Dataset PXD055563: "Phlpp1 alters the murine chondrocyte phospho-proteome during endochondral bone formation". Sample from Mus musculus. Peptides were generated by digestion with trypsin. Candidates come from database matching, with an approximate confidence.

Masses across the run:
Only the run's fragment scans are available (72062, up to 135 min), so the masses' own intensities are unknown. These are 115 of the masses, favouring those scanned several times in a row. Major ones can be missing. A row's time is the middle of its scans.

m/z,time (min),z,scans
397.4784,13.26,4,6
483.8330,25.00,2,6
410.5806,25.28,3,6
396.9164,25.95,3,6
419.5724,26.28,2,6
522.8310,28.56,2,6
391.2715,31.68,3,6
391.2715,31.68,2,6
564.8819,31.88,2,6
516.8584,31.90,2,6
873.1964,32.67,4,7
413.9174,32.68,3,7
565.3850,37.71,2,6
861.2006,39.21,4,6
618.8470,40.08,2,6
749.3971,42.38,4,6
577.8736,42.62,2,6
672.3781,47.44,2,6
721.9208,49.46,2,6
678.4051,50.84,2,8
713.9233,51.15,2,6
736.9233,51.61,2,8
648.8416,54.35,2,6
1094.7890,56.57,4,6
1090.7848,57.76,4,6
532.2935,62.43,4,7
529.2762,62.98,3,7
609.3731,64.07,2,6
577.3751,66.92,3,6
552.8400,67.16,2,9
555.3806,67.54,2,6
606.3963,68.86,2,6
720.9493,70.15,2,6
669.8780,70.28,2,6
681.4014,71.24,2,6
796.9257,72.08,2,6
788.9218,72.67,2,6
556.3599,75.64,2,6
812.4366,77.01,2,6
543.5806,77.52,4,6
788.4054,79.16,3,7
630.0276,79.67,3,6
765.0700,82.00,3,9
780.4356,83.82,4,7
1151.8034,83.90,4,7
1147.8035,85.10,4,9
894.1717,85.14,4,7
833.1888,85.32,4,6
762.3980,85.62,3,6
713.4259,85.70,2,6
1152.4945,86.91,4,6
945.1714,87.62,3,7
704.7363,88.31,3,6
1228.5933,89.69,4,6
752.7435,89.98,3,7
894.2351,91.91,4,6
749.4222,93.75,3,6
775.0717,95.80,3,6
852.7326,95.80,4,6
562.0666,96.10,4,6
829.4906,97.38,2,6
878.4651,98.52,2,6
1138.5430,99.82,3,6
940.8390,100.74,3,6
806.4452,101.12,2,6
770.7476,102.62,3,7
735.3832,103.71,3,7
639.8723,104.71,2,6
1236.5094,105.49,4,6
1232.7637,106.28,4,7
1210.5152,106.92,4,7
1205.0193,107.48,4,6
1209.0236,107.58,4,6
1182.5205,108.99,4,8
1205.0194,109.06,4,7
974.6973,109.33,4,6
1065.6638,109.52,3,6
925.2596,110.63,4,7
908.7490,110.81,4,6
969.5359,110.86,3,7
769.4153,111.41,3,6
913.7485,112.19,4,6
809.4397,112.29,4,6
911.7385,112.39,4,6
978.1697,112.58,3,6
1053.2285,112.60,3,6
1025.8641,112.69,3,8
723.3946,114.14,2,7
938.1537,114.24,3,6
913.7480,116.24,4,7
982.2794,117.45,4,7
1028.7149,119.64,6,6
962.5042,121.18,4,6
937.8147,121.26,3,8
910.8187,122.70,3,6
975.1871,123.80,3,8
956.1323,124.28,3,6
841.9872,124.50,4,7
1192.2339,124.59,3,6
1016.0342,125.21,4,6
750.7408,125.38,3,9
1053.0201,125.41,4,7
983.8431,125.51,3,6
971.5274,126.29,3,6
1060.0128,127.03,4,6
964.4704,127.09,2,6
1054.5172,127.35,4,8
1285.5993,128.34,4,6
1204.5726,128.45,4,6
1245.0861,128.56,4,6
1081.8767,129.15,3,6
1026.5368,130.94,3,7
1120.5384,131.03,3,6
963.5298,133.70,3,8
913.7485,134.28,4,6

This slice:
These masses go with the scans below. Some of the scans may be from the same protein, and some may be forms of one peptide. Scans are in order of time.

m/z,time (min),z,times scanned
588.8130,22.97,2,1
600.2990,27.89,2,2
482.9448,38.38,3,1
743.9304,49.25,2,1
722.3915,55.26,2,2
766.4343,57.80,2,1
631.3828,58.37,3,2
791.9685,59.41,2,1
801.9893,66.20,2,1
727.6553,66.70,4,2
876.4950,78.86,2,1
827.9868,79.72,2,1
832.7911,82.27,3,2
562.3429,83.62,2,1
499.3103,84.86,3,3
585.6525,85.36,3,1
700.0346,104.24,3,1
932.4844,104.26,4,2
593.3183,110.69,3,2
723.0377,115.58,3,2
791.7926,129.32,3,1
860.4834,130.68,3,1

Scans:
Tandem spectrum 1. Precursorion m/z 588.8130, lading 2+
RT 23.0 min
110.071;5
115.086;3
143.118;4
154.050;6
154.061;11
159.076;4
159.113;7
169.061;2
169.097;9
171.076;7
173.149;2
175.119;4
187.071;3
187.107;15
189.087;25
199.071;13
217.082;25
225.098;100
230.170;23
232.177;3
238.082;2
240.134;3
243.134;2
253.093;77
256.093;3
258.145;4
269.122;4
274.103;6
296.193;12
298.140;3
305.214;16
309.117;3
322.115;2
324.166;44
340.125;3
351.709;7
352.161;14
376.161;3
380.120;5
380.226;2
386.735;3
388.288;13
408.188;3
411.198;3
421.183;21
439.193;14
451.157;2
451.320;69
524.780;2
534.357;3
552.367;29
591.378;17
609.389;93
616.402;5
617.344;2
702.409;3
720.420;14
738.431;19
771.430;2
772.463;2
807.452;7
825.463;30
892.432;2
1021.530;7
Identified fragments: none
Leading candidate: unknown

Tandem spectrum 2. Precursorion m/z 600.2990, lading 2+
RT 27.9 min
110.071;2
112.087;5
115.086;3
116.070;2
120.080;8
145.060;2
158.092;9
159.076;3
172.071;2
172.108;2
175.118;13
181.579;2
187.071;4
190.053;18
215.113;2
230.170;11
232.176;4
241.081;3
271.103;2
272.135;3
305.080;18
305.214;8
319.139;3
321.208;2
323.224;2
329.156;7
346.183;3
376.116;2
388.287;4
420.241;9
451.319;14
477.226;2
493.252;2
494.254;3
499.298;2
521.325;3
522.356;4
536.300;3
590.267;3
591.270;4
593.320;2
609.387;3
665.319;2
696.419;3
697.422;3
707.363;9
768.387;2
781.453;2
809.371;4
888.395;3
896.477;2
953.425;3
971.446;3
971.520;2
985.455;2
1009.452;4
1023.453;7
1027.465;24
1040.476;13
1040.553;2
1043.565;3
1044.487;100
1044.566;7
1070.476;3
Identified fragments:
305.08 → b2
190.05 → b1
451.32 → y1
305.21 → tag ion
522.36 → y2
241.08 → b2-CH4SO
696.42 → y4
609.39 → y3
376.12 → b3
Leading candidate: [Acetyl]-M[Oxidation]DAQSSAK[TMTpro]
How sure: 99%

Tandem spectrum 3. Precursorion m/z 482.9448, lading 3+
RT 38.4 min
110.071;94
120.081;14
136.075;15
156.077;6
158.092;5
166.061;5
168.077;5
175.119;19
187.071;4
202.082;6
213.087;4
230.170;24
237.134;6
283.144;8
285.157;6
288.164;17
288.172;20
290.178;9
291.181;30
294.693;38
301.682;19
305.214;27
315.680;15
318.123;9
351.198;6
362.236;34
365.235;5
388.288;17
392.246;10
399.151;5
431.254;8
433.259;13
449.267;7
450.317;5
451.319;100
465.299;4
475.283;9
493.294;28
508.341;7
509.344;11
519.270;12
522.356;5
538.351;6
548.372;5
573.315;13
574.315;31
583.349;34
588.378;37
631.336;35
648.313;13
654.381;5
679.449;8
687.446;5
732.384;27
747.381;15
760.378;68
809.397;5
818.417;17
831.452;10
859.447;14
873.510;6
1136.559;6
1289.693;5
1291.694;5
Identified fragments:
451.32 → y1
110.07 → immonium H
760.38 → b5
294.69 → y2^2
588.38 → y2
631.34 → b4
362.24 → b1
574.32 → b3
305.21 → tag ion
732.38 → a5
859.45 → b6
831.45 → a6
873.51 → y5
237.13 → int. VH
687.45 → y3
399.15 → int. PDGE
213.09 → int. PD
187.07 → int. GE
Leading candidate: [TMTpro]-GPDGEVHK[TMTpro]
How sure: 99%
Further peaks fit a co-eluting peptide: [TMTpro]-STHAVELAC[Carbamidomethyl]R/3 at m/z 483.26, with y1 175.12, b2 493.29, y4 519.27, y5 648.31, y6 747.38, y7 818.42

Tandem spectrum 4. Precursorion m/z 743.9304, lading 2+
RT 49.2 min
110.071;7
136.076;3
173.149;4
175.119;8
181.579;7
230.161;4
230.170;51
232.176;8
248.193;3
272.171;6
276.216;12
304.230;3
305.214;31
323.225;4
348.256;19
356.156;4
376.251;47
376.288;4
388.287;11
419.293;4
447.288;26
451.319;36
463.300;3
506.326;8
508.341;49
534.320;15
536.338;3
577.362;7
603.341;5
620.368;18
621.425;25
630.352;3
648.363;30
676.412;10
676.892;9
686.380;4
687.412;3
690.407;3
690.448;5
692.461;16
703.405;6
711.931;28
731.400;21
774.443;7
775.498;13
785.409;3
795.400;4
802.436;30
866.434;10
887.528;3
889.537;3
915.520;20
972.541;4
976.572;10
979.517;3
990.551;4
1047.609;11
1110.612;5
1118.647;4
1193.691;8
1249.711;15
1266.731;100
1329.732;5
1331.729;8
Identified fragments:
508.34 → y2
376.25 → b1
451.32 → y1
305.21 → tag ion
802.44 → b6-CH4SO
648.36 → b4
711.93 → precursor-CH4SO^2
447.29 → b2
621.43 → y3
731.40 → b5-CH4SO
915.52 → b7-CH4SO
348.26 → a1
620.37 → a4
692.46 → y4
534.32 → b3
775.50 → y5-CH4SO
1047.61 → y8-CH4SO
976.57 → y7-CH4SO
866.43 → b6
506.33 → a3
795.40 → b5
972.54 → b8-CH4SO
419.29 → a2
979.52 → b7
630.35 → b4-H2O
889.54 → y6-CH4SO
Leading candidate: [TMTpro]-AASNM[Oxidation]ALGK[TMTpro]
How sure: 99%

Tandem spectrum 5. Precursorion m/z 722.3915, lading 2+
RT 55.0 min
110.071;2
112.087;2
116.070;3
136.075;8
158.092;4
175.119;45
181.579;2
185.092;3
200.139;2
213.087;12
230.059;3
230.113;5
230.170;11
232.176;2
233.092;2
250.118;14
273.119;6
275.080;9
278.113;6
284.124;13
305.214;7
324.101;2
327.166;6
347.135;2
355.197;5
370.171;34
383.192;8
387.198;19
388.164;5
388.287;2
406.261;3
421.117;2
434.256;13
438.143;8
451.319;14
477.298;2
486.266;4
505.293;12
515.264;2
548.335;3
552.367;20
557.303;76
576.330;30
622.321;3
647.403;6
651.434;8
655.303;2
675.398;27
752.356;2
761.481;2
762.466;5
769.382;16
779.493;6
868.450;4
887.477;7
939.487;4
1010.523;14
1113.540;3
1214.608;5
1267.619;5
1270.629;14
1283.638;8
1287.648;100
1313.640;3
Identified fragments:
557.30 → y5
175.12 → y1
370.17 → y3-NH3
576.33 → b3
675.40 → b4
387.20 → y3
769.38 → y7
1010.52 → y10
284.12 → int. PDA
434.26 → b1
213.09 → int. PD
505.29 → b2
383.19 → int. AVPD
305.21 → tag ion
887.48 → b6
647.40 → a4
273.12 → y2-NH3
486.27 → y4
158.09 → y1-NH3
868.45 → y8
939.49 → y9
548.34 → a3
406.26 → a1
185.09 → int. PD-CO
477.30 → a2
655.30 → y6-NH3
752.36 → y7-NH3
112.09 → immonium R-NH3
Leading candidate: [TMTpro]-EAAVPDAVPDR
How sure: 99%

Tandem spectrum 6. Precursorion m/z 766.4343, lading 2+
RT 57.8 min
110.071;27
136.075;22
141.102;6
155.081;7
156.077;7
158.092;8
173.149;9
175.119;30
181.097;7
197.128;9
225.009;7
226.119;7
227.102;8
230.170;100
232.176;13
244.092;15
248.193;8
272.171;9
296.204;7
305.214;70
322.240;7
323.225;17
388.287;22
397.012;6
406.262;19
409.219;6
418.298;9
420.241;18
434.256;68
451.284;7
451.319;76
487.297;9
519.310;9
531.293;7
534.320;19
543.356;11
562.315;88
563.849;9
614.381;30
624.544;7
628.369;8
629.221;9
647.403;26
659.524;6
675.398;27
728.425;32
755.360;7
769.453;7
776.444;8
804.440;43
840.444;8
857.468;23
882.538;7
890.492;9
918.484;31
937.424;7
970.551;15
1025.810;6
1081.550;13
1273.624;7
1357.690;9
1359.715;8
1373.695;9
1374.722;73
Identified fragments:
562.32 → b2
451.32 → y1
305.21 → tag ion
434.26 → b1
804.44 → b4
728.43 → y3
918.48 → b5
614.38 → y2
675.40 → b3
647.40 → a3
857.47 → y4
136.08 → immonium Y
534.32 → a2
406.26 → a1
970.55 → y5
244.09 → int. EN
1081.55 → b6
890.49 → a5
840.44 → y4-NH3
776.44 → a4
Leading candidate: [TMTpro]-EQIENYK[TMTpro]
How sure: 99%

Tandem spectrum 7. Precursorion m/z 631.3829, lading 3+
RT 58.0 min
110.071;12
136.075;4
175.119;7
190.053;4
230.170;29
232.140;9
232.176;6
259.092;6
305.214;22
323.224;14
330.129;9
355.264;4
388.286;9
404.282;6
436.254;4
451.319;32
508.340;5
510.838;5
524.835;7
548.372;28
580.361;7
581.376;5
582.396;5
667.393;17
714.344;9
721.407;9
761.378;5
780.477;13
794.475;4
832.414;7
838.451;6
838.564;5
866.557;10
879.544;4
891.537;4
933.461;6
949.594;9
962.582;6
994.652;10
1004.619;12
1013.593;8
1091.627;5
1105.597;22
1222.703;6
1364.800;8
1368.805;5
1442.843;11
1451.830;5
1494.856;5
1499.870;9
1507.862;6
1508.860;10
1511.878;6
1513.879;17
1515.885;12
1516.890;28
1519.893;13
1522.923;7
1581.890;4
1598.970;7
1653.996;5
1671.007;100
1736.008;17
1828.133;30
Identified fragments:
451.32 → y1
305.21 → tag ion
667.39 → y3
780.48 → y4
866.56 → b2
721.41 → b7^2
949.59 → b3-CH4SO
1013.59 → b3
580.36 → y2
962.58 → y6-CH4SO
1091.63 → y7-CH4SO
838.56 → a2
879.54 → y5
Leading candidate: [TMTpro]-K[TMTpro]EM[Oxidation]VLSEK[TMTpro]
How sure: 90%

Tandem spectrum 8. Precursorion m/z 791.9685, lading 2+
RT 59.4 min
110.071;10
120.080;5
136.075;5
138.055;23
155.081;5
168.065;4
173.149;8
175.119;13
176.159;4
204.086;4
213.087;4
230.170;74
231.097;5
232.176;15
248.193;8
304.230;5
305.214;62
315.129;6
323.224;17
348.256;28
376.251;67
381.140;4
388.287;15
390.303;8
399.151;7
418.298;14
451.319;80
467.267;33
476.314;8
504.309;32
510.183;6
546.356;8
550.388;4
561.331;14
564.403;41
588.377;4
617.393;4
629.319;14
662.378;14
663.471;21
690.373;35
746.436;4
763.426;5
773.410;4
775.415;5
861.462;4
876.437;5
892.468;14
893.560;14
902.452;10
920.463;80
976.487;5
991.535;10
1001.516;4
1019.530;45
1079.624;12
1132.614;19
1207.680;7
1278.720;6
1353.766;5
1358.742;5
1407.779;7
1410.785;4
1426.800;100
Identified fragments:
451.32 → y1
920.46 → b6
376.25 → b1
305.21 → tag ion
1019.53 → b7
564.40 → y2
690.37 → b4
504.31 → b2
348.26 → a1
663.47 → y3
1132.61 → b8
662.38 → a4
561.33 → b3
893.56 → y5
892.47 → a6
1079.62 → y7
991.54 → a7
902.45 → b6-H2O
476.31 → a2
1207.68 → y8
315.13 → int. QGE
231.10 → int. ET
1001.52 → b7-H2O
773.41 → b5-H2O
213.09 → int. ET-H2O
Leading candidate: [TMTpro]-AQGETEVLK[TMTpro]
How sure: 99%

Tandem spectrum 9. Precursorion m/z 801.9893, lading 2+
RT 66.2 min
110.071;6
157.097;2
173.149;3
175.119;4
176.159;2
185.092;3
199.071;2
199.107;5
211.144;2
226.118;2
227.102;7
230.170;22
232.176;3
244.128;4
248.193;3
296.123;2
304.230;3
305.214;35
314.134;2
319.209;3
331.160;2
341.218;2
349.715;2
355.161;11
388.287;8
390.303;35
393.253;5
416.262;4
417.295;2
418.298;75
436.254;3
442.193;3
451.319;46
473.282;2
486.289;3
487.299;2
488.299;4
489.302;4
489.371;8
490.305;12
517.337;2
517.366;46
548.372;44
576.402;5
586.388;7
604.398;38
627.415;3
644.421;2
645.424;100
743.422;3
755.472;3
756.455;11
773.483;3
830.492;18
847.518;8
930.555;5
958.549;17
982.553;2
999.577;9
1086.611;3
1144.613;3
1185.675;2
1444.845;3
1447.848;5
Identified fragments:
645.42 → y3
418.30 → b1
451.32 → y1
517.37 → b2
548.37 → y2
604.40 → b3
305.21 → tag ion
390.30 → a1
830.49 → b5
958.55 → b6
756.46 → y4-NH3
355.16 → int. PEQ
999.58 → y6
489.37 → a2
227.10 → int. PE
586.39 → b3-H2O
930.56 → a6
576.40 → a3
199.11 → int. PE-CO
442.19 → int. SPEQ
755.47 → y4-H2O
773.48 → y4
627.42 → y3-H2O
185.09 → int. SP
1086.61 → y7
226.12 → int. QP
296.12 → int. SPE-H2O
157.10 → int. SP-CO
1185.68 → y8
314.13 → int. SPE
982.55 → y6-NH3
Leading candidate: [TMTpro]-LVSPEQPPK[TMTpro]
How sure: 99%

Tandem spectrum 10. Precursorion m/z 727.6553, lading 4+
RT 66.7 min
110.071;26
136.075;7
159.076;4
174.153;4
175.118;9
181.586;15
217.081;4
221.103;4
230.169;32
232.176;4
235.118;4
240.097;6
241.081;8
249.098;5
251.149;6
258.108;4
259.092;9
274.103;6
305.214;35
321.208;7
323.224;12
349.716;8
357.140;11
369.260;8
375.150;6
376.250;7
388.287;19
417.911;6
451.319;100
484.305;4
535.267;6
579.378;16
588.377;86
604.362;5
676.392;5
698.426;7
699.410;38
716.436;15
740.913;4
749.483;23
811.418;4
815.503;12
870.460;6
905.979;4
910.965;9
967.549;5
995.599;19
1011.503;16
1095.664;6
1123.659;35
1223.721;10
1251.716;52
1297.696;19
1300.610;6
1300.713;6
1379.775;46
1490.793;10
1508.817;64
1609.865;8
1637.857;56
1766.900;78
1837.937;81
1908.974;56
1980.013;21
Identified fragments:
451.32 → y1
588.38 → y2
1837.94 → b10
1766.90 → b9
1508.82 → b7
1637.86 → b8
1908.97 → b11
1251.72 → b5
1379.78 → b6
699.41 → y3-NH3
1123.66 → b4
305.21 → tag ion
110.07 → immonium H
1980.01 → b12
995.60 → b3
716.44 → y3
815.50 → y4
1223.72 → a5
1490.79 → b7-H2O
910.97 → b10-NH3^2
259.09 → int. EE
369.26 → b1^2
241.08 → int. EE-H2O
1609.87 → a8
698.43 → y3-H2O
1095.66 → a4
240.10 → int. EQ-H2O
258.11 → int. EQ
Leading candidate: [TMTpro]-K[TMTpro]EEQQQEEEAAALVQHK[TMTpro]
How sure: 99%

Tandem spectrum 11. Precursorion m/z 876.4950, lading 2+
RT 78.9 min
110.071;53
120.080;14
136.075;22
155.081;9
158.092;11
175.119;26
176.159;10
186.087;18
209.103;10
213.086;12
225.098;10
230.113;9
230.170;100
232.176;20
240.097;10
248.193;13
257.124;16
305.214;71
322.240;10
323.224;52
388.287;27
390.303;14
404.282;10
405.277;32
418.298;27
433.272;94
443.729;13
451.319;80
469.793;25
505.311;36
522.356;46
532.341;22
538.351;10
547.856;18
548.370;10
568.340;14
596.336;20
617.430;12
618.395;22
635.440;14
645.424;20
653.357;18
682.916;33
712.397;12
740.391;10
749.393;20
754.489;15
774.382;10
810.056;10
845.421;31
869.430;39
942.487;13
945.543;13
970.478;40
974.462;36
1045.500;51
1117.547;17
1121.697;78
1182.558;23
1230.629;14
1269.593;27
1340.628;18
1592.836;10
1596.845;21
Identified fragments:
433.27 → b1
451.32 → y1
305.21 → tag ion
522.36 → y2
970.48 → b6
869.43 → b5
405.28 → a1
136.08 → immonium Y
596.34 → b2
653.36 → b3
1117.55 → b7
635.44 → y3
120.08 → immonium F
1230.63 → b8
568.34 → a2
942.49 → a6
712.40 → a4
617.43 → y3-H2O
740.39 → b4
Leading candidate: [TMTpro]-QYGSETFLAK[TMTpro]
How sure: 99%

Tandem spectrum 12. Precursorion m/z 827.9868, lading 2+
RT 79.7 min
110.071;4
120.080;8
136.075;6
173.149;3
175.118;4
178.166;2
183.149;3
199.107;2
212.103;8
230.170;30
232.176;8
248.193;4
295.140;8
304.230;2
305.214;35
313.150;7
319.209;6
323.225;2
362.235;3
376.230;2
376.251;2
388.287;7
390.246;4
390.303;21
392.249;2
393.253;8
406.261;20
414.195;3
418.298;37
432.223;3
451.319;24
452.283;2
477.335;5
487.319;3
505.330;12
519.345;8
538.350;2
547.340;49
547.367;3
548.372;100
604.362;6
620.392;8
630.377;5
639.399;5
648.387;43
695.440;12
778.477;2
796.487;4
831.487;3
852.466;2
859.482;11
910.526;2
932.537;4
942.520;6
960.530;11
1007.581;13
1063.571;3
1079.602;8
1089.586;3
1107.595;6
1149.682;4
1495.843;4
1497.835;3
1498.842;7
Identified fragments:
548.37 → y2
547.34 → b2
648.39 → b3
418.30 → b1
305.21 → tag ion
451.32 → y1
390.30 → a1
1007.58 → y6
695.44 → y3
859.48 → b5
960.53 → b6
212.10 → int. PN
519.35 → a2
120.08 → immonium F
620.39 → a3
1079.60 → a7
295.14 → int. TPN-H2O
313.15 → int. TPN
942.52 → b6-H2O
1107.60 → b7
630.38 → b3-H2O
796.49 → y4
932.54 → a6
414.20 → int. TPNT
831.49 → a5
1089.59 → b7-H2O
910.53 → y5
778.48 → y4-H2O
199.11 → int. TP
Leading candidate: [TMTpro]-LETPNTFPK[TMTpro]
How sure: 99%

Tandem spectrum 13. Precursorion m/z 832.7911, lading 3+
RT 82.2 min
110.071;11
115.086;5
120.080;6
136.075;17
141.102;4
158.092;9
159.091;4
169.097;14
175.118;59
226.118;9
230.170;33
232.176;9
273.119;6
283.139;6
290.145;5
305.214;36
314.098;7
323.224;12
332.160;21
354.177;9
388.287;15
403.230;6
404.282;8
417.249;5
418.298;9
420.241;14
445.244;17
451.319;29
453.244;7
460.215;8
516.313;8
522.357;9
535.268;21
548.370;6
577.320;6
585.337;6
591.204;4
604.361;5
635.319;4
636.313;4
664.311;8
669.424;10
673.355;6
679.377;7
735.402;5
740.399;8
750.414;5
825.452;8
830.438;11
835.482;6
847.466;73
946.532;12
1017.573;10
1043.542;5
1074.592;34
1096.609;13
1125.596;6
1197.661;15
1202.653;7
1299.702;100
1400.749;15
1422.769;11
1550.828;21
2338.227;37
Identified fragments:
1299.70 → y12
847.47 → y7
175.12 → y1
305.21 → tag ion
1074.59 → y10
1550.83 → b9
535.27 → b2
332.16 → int. PAY
445.24 → int. PAYL
136.08 → immonium Y
1400.75 → y13
1197.66 → b5
420.24 → b1
169.10 → int. PA
1096.61 → b4
946.53 → y8
830.44 → y7-NH3
1422.77 → b7
1017.57 → y9
354.18 → int. PQGA
158.09 → y1-NH3
226.12 → int. PQ
664.31 → b3
825.45 → b10^2
740.40 → b8^2
516.31 → y4
679.38 → y5
453.24 → int. PQGAV
1202.65 → y11
273.12 → y2-NH3
403.23 → y3
283.14 → int. PQG
673.36 → int. PAYLLD
750.41 → y6
290.15 → y2
141.10 → int. PA-CO
636.31 → a3
Leading candidate: [TMTpro]-DDEK[TMTpro]TPQGAVPAYLLDR
How sure: 99%

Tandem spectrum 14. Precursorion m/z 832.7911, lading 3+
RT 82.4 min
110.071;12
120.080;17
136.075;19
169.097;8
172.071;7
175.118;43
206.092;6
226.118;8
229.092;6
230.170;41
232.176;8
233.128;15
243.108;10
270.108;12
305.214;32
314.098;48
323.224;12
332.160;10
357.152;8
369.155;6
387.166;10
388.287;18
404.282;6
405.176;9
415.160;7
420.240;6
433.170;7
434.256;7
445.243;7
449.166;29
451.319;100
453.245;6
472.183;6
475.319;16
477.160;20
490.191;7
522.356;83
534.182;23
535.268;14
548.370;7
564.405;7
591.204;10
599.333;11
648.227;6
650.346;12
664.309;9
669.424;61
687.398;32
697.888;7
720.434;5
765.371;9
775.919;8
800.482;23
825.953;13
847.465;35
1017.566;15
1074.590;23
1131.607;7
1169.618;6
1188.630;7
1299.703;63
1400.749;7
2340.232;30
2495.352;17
The same precursor as scan 13 and at about the same time. Recurring here: that scan's b2, b3, y1, y7, y9, y10, y12 and y13.
Identified fragments:
1299.70 → y12
175.12 → y1
847.47 → y7
305.21 → tag ion
1074.59 → y10
136.08 → immonium Y
1017.57 → y9
535.27 → b2
599.33 → b5^2
332.16 → int. PAY
664.31 → b3
775.92 → b9^2
1400.75 → y13
445.24 → int. PAYL
453.25 → int. PQGAV
420.24 → b1
Leading candidate: [TMTpro]-DDEK[TMTpro]TPQGAVPAYLLDR
How sure: 99%

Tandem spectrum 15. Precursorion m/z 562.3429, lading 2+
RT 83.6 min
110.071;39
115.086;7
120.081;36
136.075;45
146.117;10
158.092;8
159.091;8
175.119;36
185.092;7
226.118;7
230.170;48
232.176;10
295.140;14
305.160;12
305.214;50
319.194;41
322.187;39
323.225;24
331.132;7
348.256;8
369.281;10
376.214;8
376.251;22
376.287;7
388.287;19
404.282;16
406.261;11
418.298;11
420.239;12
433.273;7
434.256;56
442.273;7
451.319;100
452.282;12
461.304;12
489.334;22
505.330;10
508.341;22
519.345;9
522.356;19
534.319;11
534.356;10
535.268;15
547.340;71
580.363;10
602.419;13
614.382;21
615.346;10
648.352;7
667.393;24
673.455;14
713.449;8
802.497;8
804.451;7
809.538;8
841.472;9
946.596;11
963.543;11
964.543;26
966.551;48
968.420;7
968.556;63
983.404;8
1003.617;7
Identified fragments:
305.21 → tag ion
322.19 → y2
175.12 → y1
120.08 → immonium F
489.33 → b2
376.25 → b1
673.46 → b4
602.42 → b3
305.16 → y2-NH3
158.09 → y1-NH3
802.50 → b5
348.26 → a1
Leading candidate: [TMTpro]-AIIAEFR
How sure: 99%

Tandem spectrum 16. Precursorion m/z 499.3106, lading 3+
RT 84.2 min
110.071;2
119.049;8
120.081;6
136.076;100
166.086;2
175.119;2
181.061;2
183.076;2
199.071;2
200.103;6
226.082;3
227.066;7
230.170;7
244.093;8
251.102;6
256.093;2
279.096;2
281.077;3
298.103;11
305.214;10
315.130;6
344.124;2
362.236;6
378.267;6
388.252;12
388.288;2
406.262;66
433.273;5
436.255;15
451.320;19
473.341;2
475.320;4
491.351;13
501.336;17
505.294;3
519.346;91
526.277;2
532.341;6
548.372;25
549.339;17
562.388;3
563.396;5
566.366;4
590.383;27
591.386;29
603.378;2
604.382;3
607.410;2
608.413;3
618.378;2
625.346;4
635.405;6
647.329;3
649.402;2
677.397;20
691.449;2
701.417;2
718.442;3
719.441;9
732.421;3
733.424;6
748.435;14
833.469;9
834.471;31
Identified fragments:
548.37 → y2
677.40 → b3
451.32 → y1
549.34 → b2
436.26 → b1
748.44 → b4
305.21 → tag ion
635.41 → y3
649.40 → a3
618.38 → y3-NH3
Leading candidate: [TMTpro]-MLQAISPK[TMTpro]
How sure: 75%
Also possible: [TMTpro]-MLQALSPK[TMTpro], probability 20%
I/L variants: identical fragment masses.

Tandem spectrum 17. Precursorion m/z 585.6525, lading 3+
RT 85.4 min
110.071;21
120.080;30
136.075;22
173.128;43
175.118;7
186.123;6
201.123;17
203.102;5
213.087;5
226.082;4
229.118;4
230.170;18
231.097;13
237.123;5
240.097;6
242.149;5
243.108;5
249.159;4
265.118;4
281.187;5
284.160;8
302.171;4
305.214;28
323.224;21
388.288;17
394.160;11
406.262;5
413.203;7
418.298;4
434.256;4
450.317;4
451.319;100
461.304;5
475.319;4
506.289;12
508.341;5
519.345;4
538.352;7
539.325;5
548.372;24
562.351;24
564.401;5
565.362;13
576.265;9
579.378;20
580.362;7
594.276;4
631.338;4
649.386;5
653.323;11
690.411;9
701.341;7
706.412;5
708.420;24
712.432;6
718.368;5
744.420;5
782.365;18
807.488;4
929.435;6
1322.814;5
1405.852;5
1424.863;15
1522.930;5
Identified fragments:
451.32 → y1
120.08 → immonium F
305.21 → tag ion
782.37 → b4
565.36 → y2
506.29 → b2
653.32 → b3
712.43 → y3
929.44 → b5
718.37 → b4-CH4SO
Leading candidate: [TMTpro]-SNM[Oxidation]EFLFNK[TMTpro] selected as M+1
How sure: 99%

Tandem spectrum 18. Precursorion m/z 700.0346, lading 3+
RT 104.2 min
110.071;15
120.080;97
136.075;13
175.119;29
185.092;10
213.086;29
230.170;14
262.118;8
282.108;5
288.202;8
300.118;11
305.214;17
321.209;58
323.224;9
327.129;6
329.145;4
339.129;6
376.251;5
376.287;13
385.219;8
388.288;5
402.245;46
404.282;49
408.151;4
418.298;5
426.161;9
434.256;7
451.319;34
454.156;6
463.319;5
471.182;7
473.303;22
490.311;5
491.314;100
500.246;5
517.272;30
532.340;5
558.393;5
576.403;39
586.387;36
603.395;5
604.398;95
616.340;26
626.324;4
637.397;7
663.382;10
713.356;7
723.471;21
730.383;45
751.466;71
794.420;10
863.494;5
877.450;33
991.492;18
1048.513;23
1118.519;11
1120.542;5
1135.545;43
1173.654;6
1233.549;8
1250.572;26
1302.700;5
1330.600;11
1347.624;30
Identified fragments:
491.31 → b2
120.08 → immonium F
604.40 → b3
751.47 → b4
404.28 → b1
402.25 → y3
730.38 → y6
1135.55 → y10
576.40 → a3
586.39 → b3-H2O
877.45 → y7
1347.62 → y12
517.27 → y4
213.09 → int. PD
175.12 → y1
616.34 → y5
1250.57 → y11
1048.51 → y9
473.30 → b2-H2O
723.47 → a4
991.49 → y8
305.21 → tag ion
376.29 → a1
1118.52 → y10-NH3
1330.60 → y12-NH3
300.12 → int. PDS
185.09 → int. PD-CO
288.20 → y2
1233.55 → y11-NH3
262.12 → int. NF
385.22 → y3-NH3
713.36 → y6-NH3
471.18 → int. PDSGN
463.32 → a2
282.11 → int. PDS-H2O
500.25 → y4-NH3
329.15 → int. NVD
Leading candidate: [TMTpro]-VSIFPDSGNFNVDNIR
How sure: 99%

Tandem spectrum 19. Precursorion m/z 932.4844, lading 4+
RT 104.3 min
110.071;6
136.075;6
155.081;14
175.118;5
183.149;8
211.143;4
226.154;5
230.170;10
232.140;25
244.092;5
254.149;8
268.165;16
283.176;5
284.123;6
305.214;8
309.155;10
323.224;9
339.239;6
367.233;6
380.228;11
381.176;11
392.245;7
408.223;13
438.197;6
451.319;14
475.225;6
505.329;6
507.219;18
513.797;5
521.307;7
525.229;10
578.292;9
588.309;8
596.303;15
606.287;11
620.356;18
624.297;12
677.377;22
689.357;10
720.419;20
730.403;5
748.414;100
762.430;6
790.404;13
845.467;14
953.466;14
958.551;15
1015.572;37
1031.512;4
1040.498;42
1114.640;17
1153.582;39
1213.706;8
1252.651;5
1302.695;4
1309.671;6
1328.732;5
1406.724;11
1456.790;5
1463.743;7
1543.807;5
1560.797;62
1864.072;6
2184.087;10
Identified fragments:
748.41 → b5
1560.80 → y15
1040.50 → y9
1153.58 → y10
1015.57 → b8
232.14 → y2
677.38 → b4
720.42 → a5
620.36 → b3
1114.64 → b9
268.17 → int. PIG
958.55 → b7
953.47 → y8
155.08 → int. PG
845.47 → b6
790.40 → y7
408.22 → int. PGPGV
381.18 → int. PPGE
1406.72 → y13
689.36 → y6
2184.09 → y22
525.23 → int. PPGEGS
309.16 → int. PGPG
183.15 → int. PI-CO
305.21 → tag ion
1213.71 → b10
254.15 → int. VPG
588.31 → y5
521.31 → int. PGPGVI
1463.74 → y14
392.25 → b1
136.08 → immonium Y
1309.67 → y12
367.23 → int. PIGV
505.33 → b2
284.12 → int. PGE
475.23 → y4
438.20 → int. PPGEG
1456.79 → b12
730.40 → b5-H2O
175.12 → y1
1328.73 → b11
244.09 → int. DQ
1252.65 → y11
211.14 → int. PI
Leading candidate: [TMTpro]-SLDGAPIGVVDQSPPGEGSVPGPGVISYTTIQDGR
How sure: 99%

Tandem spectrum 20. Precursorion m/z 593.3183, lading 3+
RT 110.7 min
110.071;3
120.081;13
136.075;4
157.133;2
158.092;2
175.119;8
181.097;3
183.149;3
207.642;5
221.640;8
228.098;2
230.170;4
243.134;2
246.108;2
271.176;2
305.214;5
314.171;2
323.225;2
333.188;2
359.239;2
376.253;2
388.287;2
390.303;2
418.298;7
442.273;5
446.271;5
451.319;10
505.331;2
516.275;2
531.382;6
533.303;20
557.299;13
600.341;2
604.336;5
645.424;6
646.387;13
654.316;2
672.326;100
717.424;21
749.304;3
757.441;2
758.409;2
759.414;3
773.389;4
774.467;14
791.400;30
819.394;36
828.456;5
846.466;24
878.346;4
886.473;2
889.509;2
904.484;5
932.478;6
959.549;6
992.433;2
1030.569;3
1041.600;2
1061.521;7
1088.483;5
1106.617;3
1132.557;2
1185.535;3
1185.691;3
Identified fragments:
672.33 → b3
819.39 → b4
791.40 → a4
846.47 → y8
717.42 → y7
533.30 → y5
557.30 → b2
646.39 → y6
120.08 → immonium F
221.64 → b1^2
175.12 → y1
1061.52 → b6
959.55 → y9
932.48 → b5
904.48 → a5
305.21 → tag ion
442.27 → b1
828.46 → y8-H2O
446.27 → y4
110.07 → immonium H
1106.62 → y10
654.32 → b3-H2O
271.18 → y2-NH3
158.09 → y1-NH3
314.17 → int. LEA
243.13 → int. LE
359.24 → y3
228.10 → int. SSA-H2O
1132.56 → b7
246.11 → int. SSA
516.28 → y5-NH3
Leading candidate: [TMTpro]-HDDFLEAISSALR
How sure: 99%

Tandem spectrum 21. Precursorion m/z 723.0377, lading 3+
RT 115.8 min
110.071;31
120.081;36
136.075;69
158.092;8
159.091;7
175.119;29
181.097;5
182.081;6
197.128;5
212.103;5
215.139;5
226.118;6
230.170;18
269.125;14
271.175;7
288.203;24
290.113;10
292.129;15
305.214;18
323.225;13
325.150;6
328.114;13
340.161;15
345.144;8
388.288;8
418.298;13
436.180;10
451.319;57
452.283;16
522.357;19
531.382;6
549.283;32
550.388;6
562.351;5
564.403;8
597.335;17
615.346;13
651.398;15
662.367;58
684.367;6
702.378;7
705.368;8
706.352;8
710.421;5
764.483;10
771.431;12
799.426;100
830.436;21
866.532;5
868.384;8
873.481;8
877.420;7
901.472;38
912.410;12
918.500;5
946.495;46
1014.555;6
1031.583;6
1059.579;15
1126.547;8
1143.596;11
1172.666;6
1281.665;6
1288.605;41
Identified fragments:
136.08 → immonium Y
901.47 → b5
120.08 → immonium F
830.44 → b4
305.21 → tag ion
597.34 → b2-H2O
452.28 → b1
340.16 → int. PGNA
269.13 → int. NPG
615.35 → b2
1143.60 → b7
345.14 → y2
873.48 → a5
702.38 → b3
1014.56 → b6
684.37 → b3-H2O
182.08 → y1
Leading candidate: [TMTpro]-FYSQAIELNPGNAIYY
How sure: 99%

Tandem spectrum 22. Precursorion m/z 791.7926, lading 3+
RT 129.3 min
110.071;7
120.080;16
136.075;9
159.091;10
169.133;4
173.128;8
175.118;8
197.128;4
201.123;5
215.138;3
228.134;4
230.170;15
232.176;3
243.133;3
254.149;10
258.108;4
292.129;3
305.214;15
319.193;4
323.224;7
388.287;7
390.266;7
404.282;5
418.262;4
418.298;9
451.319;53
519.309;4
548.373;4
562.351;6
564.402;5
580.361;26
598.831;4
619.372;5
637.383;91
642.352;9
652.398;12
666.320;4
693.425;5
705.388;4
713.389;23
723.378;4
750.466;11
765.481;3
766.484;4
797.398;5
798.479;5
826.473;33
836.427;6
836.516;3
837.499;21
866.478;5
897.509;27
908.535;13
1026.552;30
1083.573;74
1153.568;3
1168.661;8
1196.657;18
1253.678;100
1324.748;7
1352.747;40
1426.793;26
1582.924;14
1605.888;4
Identified fragments: none
Leading candidate: no confident match

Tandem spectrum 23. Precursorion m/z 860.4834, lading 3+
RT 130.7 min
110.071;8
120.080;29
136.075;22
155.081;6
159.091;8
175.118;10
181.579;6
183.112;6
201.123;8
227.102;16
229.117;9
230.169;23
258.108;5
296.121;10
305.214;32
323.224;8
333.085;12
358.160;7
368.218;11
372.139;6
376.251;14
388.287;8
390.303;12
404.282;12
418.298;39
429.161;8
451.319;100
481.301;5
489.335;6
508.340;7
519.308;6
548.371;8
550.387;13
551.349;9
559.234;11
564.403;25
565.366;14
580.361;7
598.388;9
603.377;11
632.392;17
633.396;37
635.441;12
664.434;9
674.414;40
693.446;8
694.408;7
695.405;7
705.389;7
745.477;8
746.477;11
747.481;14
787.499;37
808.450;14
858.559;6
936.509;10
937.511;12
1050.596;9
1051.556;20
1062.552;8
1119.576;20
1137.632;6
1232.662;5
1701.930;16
Identified fragments: none
Leading candidate: no peptide assigned

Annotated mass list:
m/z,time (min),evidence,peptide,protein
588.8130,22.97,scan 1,unknown,-
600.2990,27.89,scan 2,[Acetyl]-M[Oxidation]DAQSSAK[TMTpro],Pcyt1a
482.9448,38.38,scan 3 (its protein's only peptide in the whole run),[TMTpro]-GPDGEVHK[TMTpro],Irf3 (rests on one peptide)
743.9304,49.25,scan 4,[TMTpro]-AASNM[Oxidation]ALGK[TMTpro],Ppp5c
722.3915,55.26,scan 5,[TMTpro]-EAAVPDAVPDR,Epb41l2
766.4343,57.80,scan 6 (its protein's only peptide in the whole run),[TMTpro]-EQIENYK[TMTpro],Fut8 (rests on one peptide)
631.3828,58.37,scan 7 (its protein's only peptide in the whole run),[TMTpro]-K[TMTpro]EM[Oxidation]VLSEK[TMTpro],Magt1 (rests on one peptide)
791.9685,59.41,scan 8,[TMTpro]-AQGETEVLK[TMTpro],Nsa2
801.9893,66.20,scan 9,[TMTpro]-LVSPEQPPK[TMTpro],Epb41l2
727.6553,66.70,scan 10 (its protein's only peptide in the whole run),[TMTpro]-K[TMTpro]EEQQQEEEAAALVQHK[TMTpro],Wdr91 (rests on one peptide)
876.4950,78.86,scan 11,[TMTpro]-QYGSETFLAK[TMTpro],Cct8
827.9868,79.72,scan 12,[TMTpro]-LETPNTFPK[TMTpro],Nolc1
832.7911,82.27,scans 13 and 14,[TMTpro]-DDEK[TMTpro]TPQGAVPAYLLDR,Nsa2
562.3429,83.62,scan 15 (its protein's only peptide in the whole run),[TMTpro]-AIIAEFR,Orc1 (rests on one peptide)
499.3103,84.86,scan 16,[TMTpro]-MLQAISPK[TMTpro] (I or L uncertain),Pcyt1a (or a close relative)
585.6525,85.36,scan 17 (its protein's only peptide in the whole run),[TMTpro]-SNM[Oxidation]EFLFNK[TMTpro] selected as M+1,Magt1 (rests on one peptide)
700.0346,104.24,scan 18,[TMTpro]-VSIFPDSGNFNVDNIR,Cct8
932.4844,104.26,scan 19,[TMTpro]-SLDGAPIGVVDQSPPGEGSVPGPGVISYTTIQDGR,Epb41l2
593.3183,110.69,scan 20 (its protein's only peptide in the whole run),[TMTpro]-HDDFLEAISSALR,Heatr3 (rests on one peptide)
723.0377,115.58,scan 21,[TMTpro]-FYSQAIELNPGNAIYY,Ppp5c
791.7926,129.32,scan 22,unknown,-
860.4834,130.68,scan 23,unknown,-

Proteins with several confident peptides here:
- Scans 2 and 16: 2 peptides of Choline-phosphate cytidylyltransferase A (Pcyt1a, P49586). These scans cover residues 1-8 and 310-317 of its 367 residues. 1 of the peptides could also come from a close relative.
- Scans 4 and 21: 2 peptides of Serine/threonine-protein phosphatase 5 (Ppp5c, Q60676). These scans cover residues 50-65 and 103-111 of its 499 residues.
- Scans 5, 9 and 19: 3 peptides of Band 4.1-like protein 2 (Epb41l2, O70318). These scans cover residues 490-498, 543-577 and 774-784 of its 988 residues.
- Scans 7 and 17: 2 peptides of Dolichyl-diphosphooligosaccharide--protein glycosyltransferase subunit MAGT1 (Magt1, Q9CQY5). These scans cover residues 33-40 and 208-216 of its 335 residues.
- Scans 8, 13 and 14: 2 peptides of Ribosome biogenesis protein NSA2 homolog (Nsa2, Q9CR47). These scans cover residues 77-93 and 126-134 of its 260 residues.
- Scans 11 and 18: 2 peptides of T-complex protein 1 subunit theta (Cct8, P42932). These scans cover residues 172-181 and 188-203 of its 548 residues.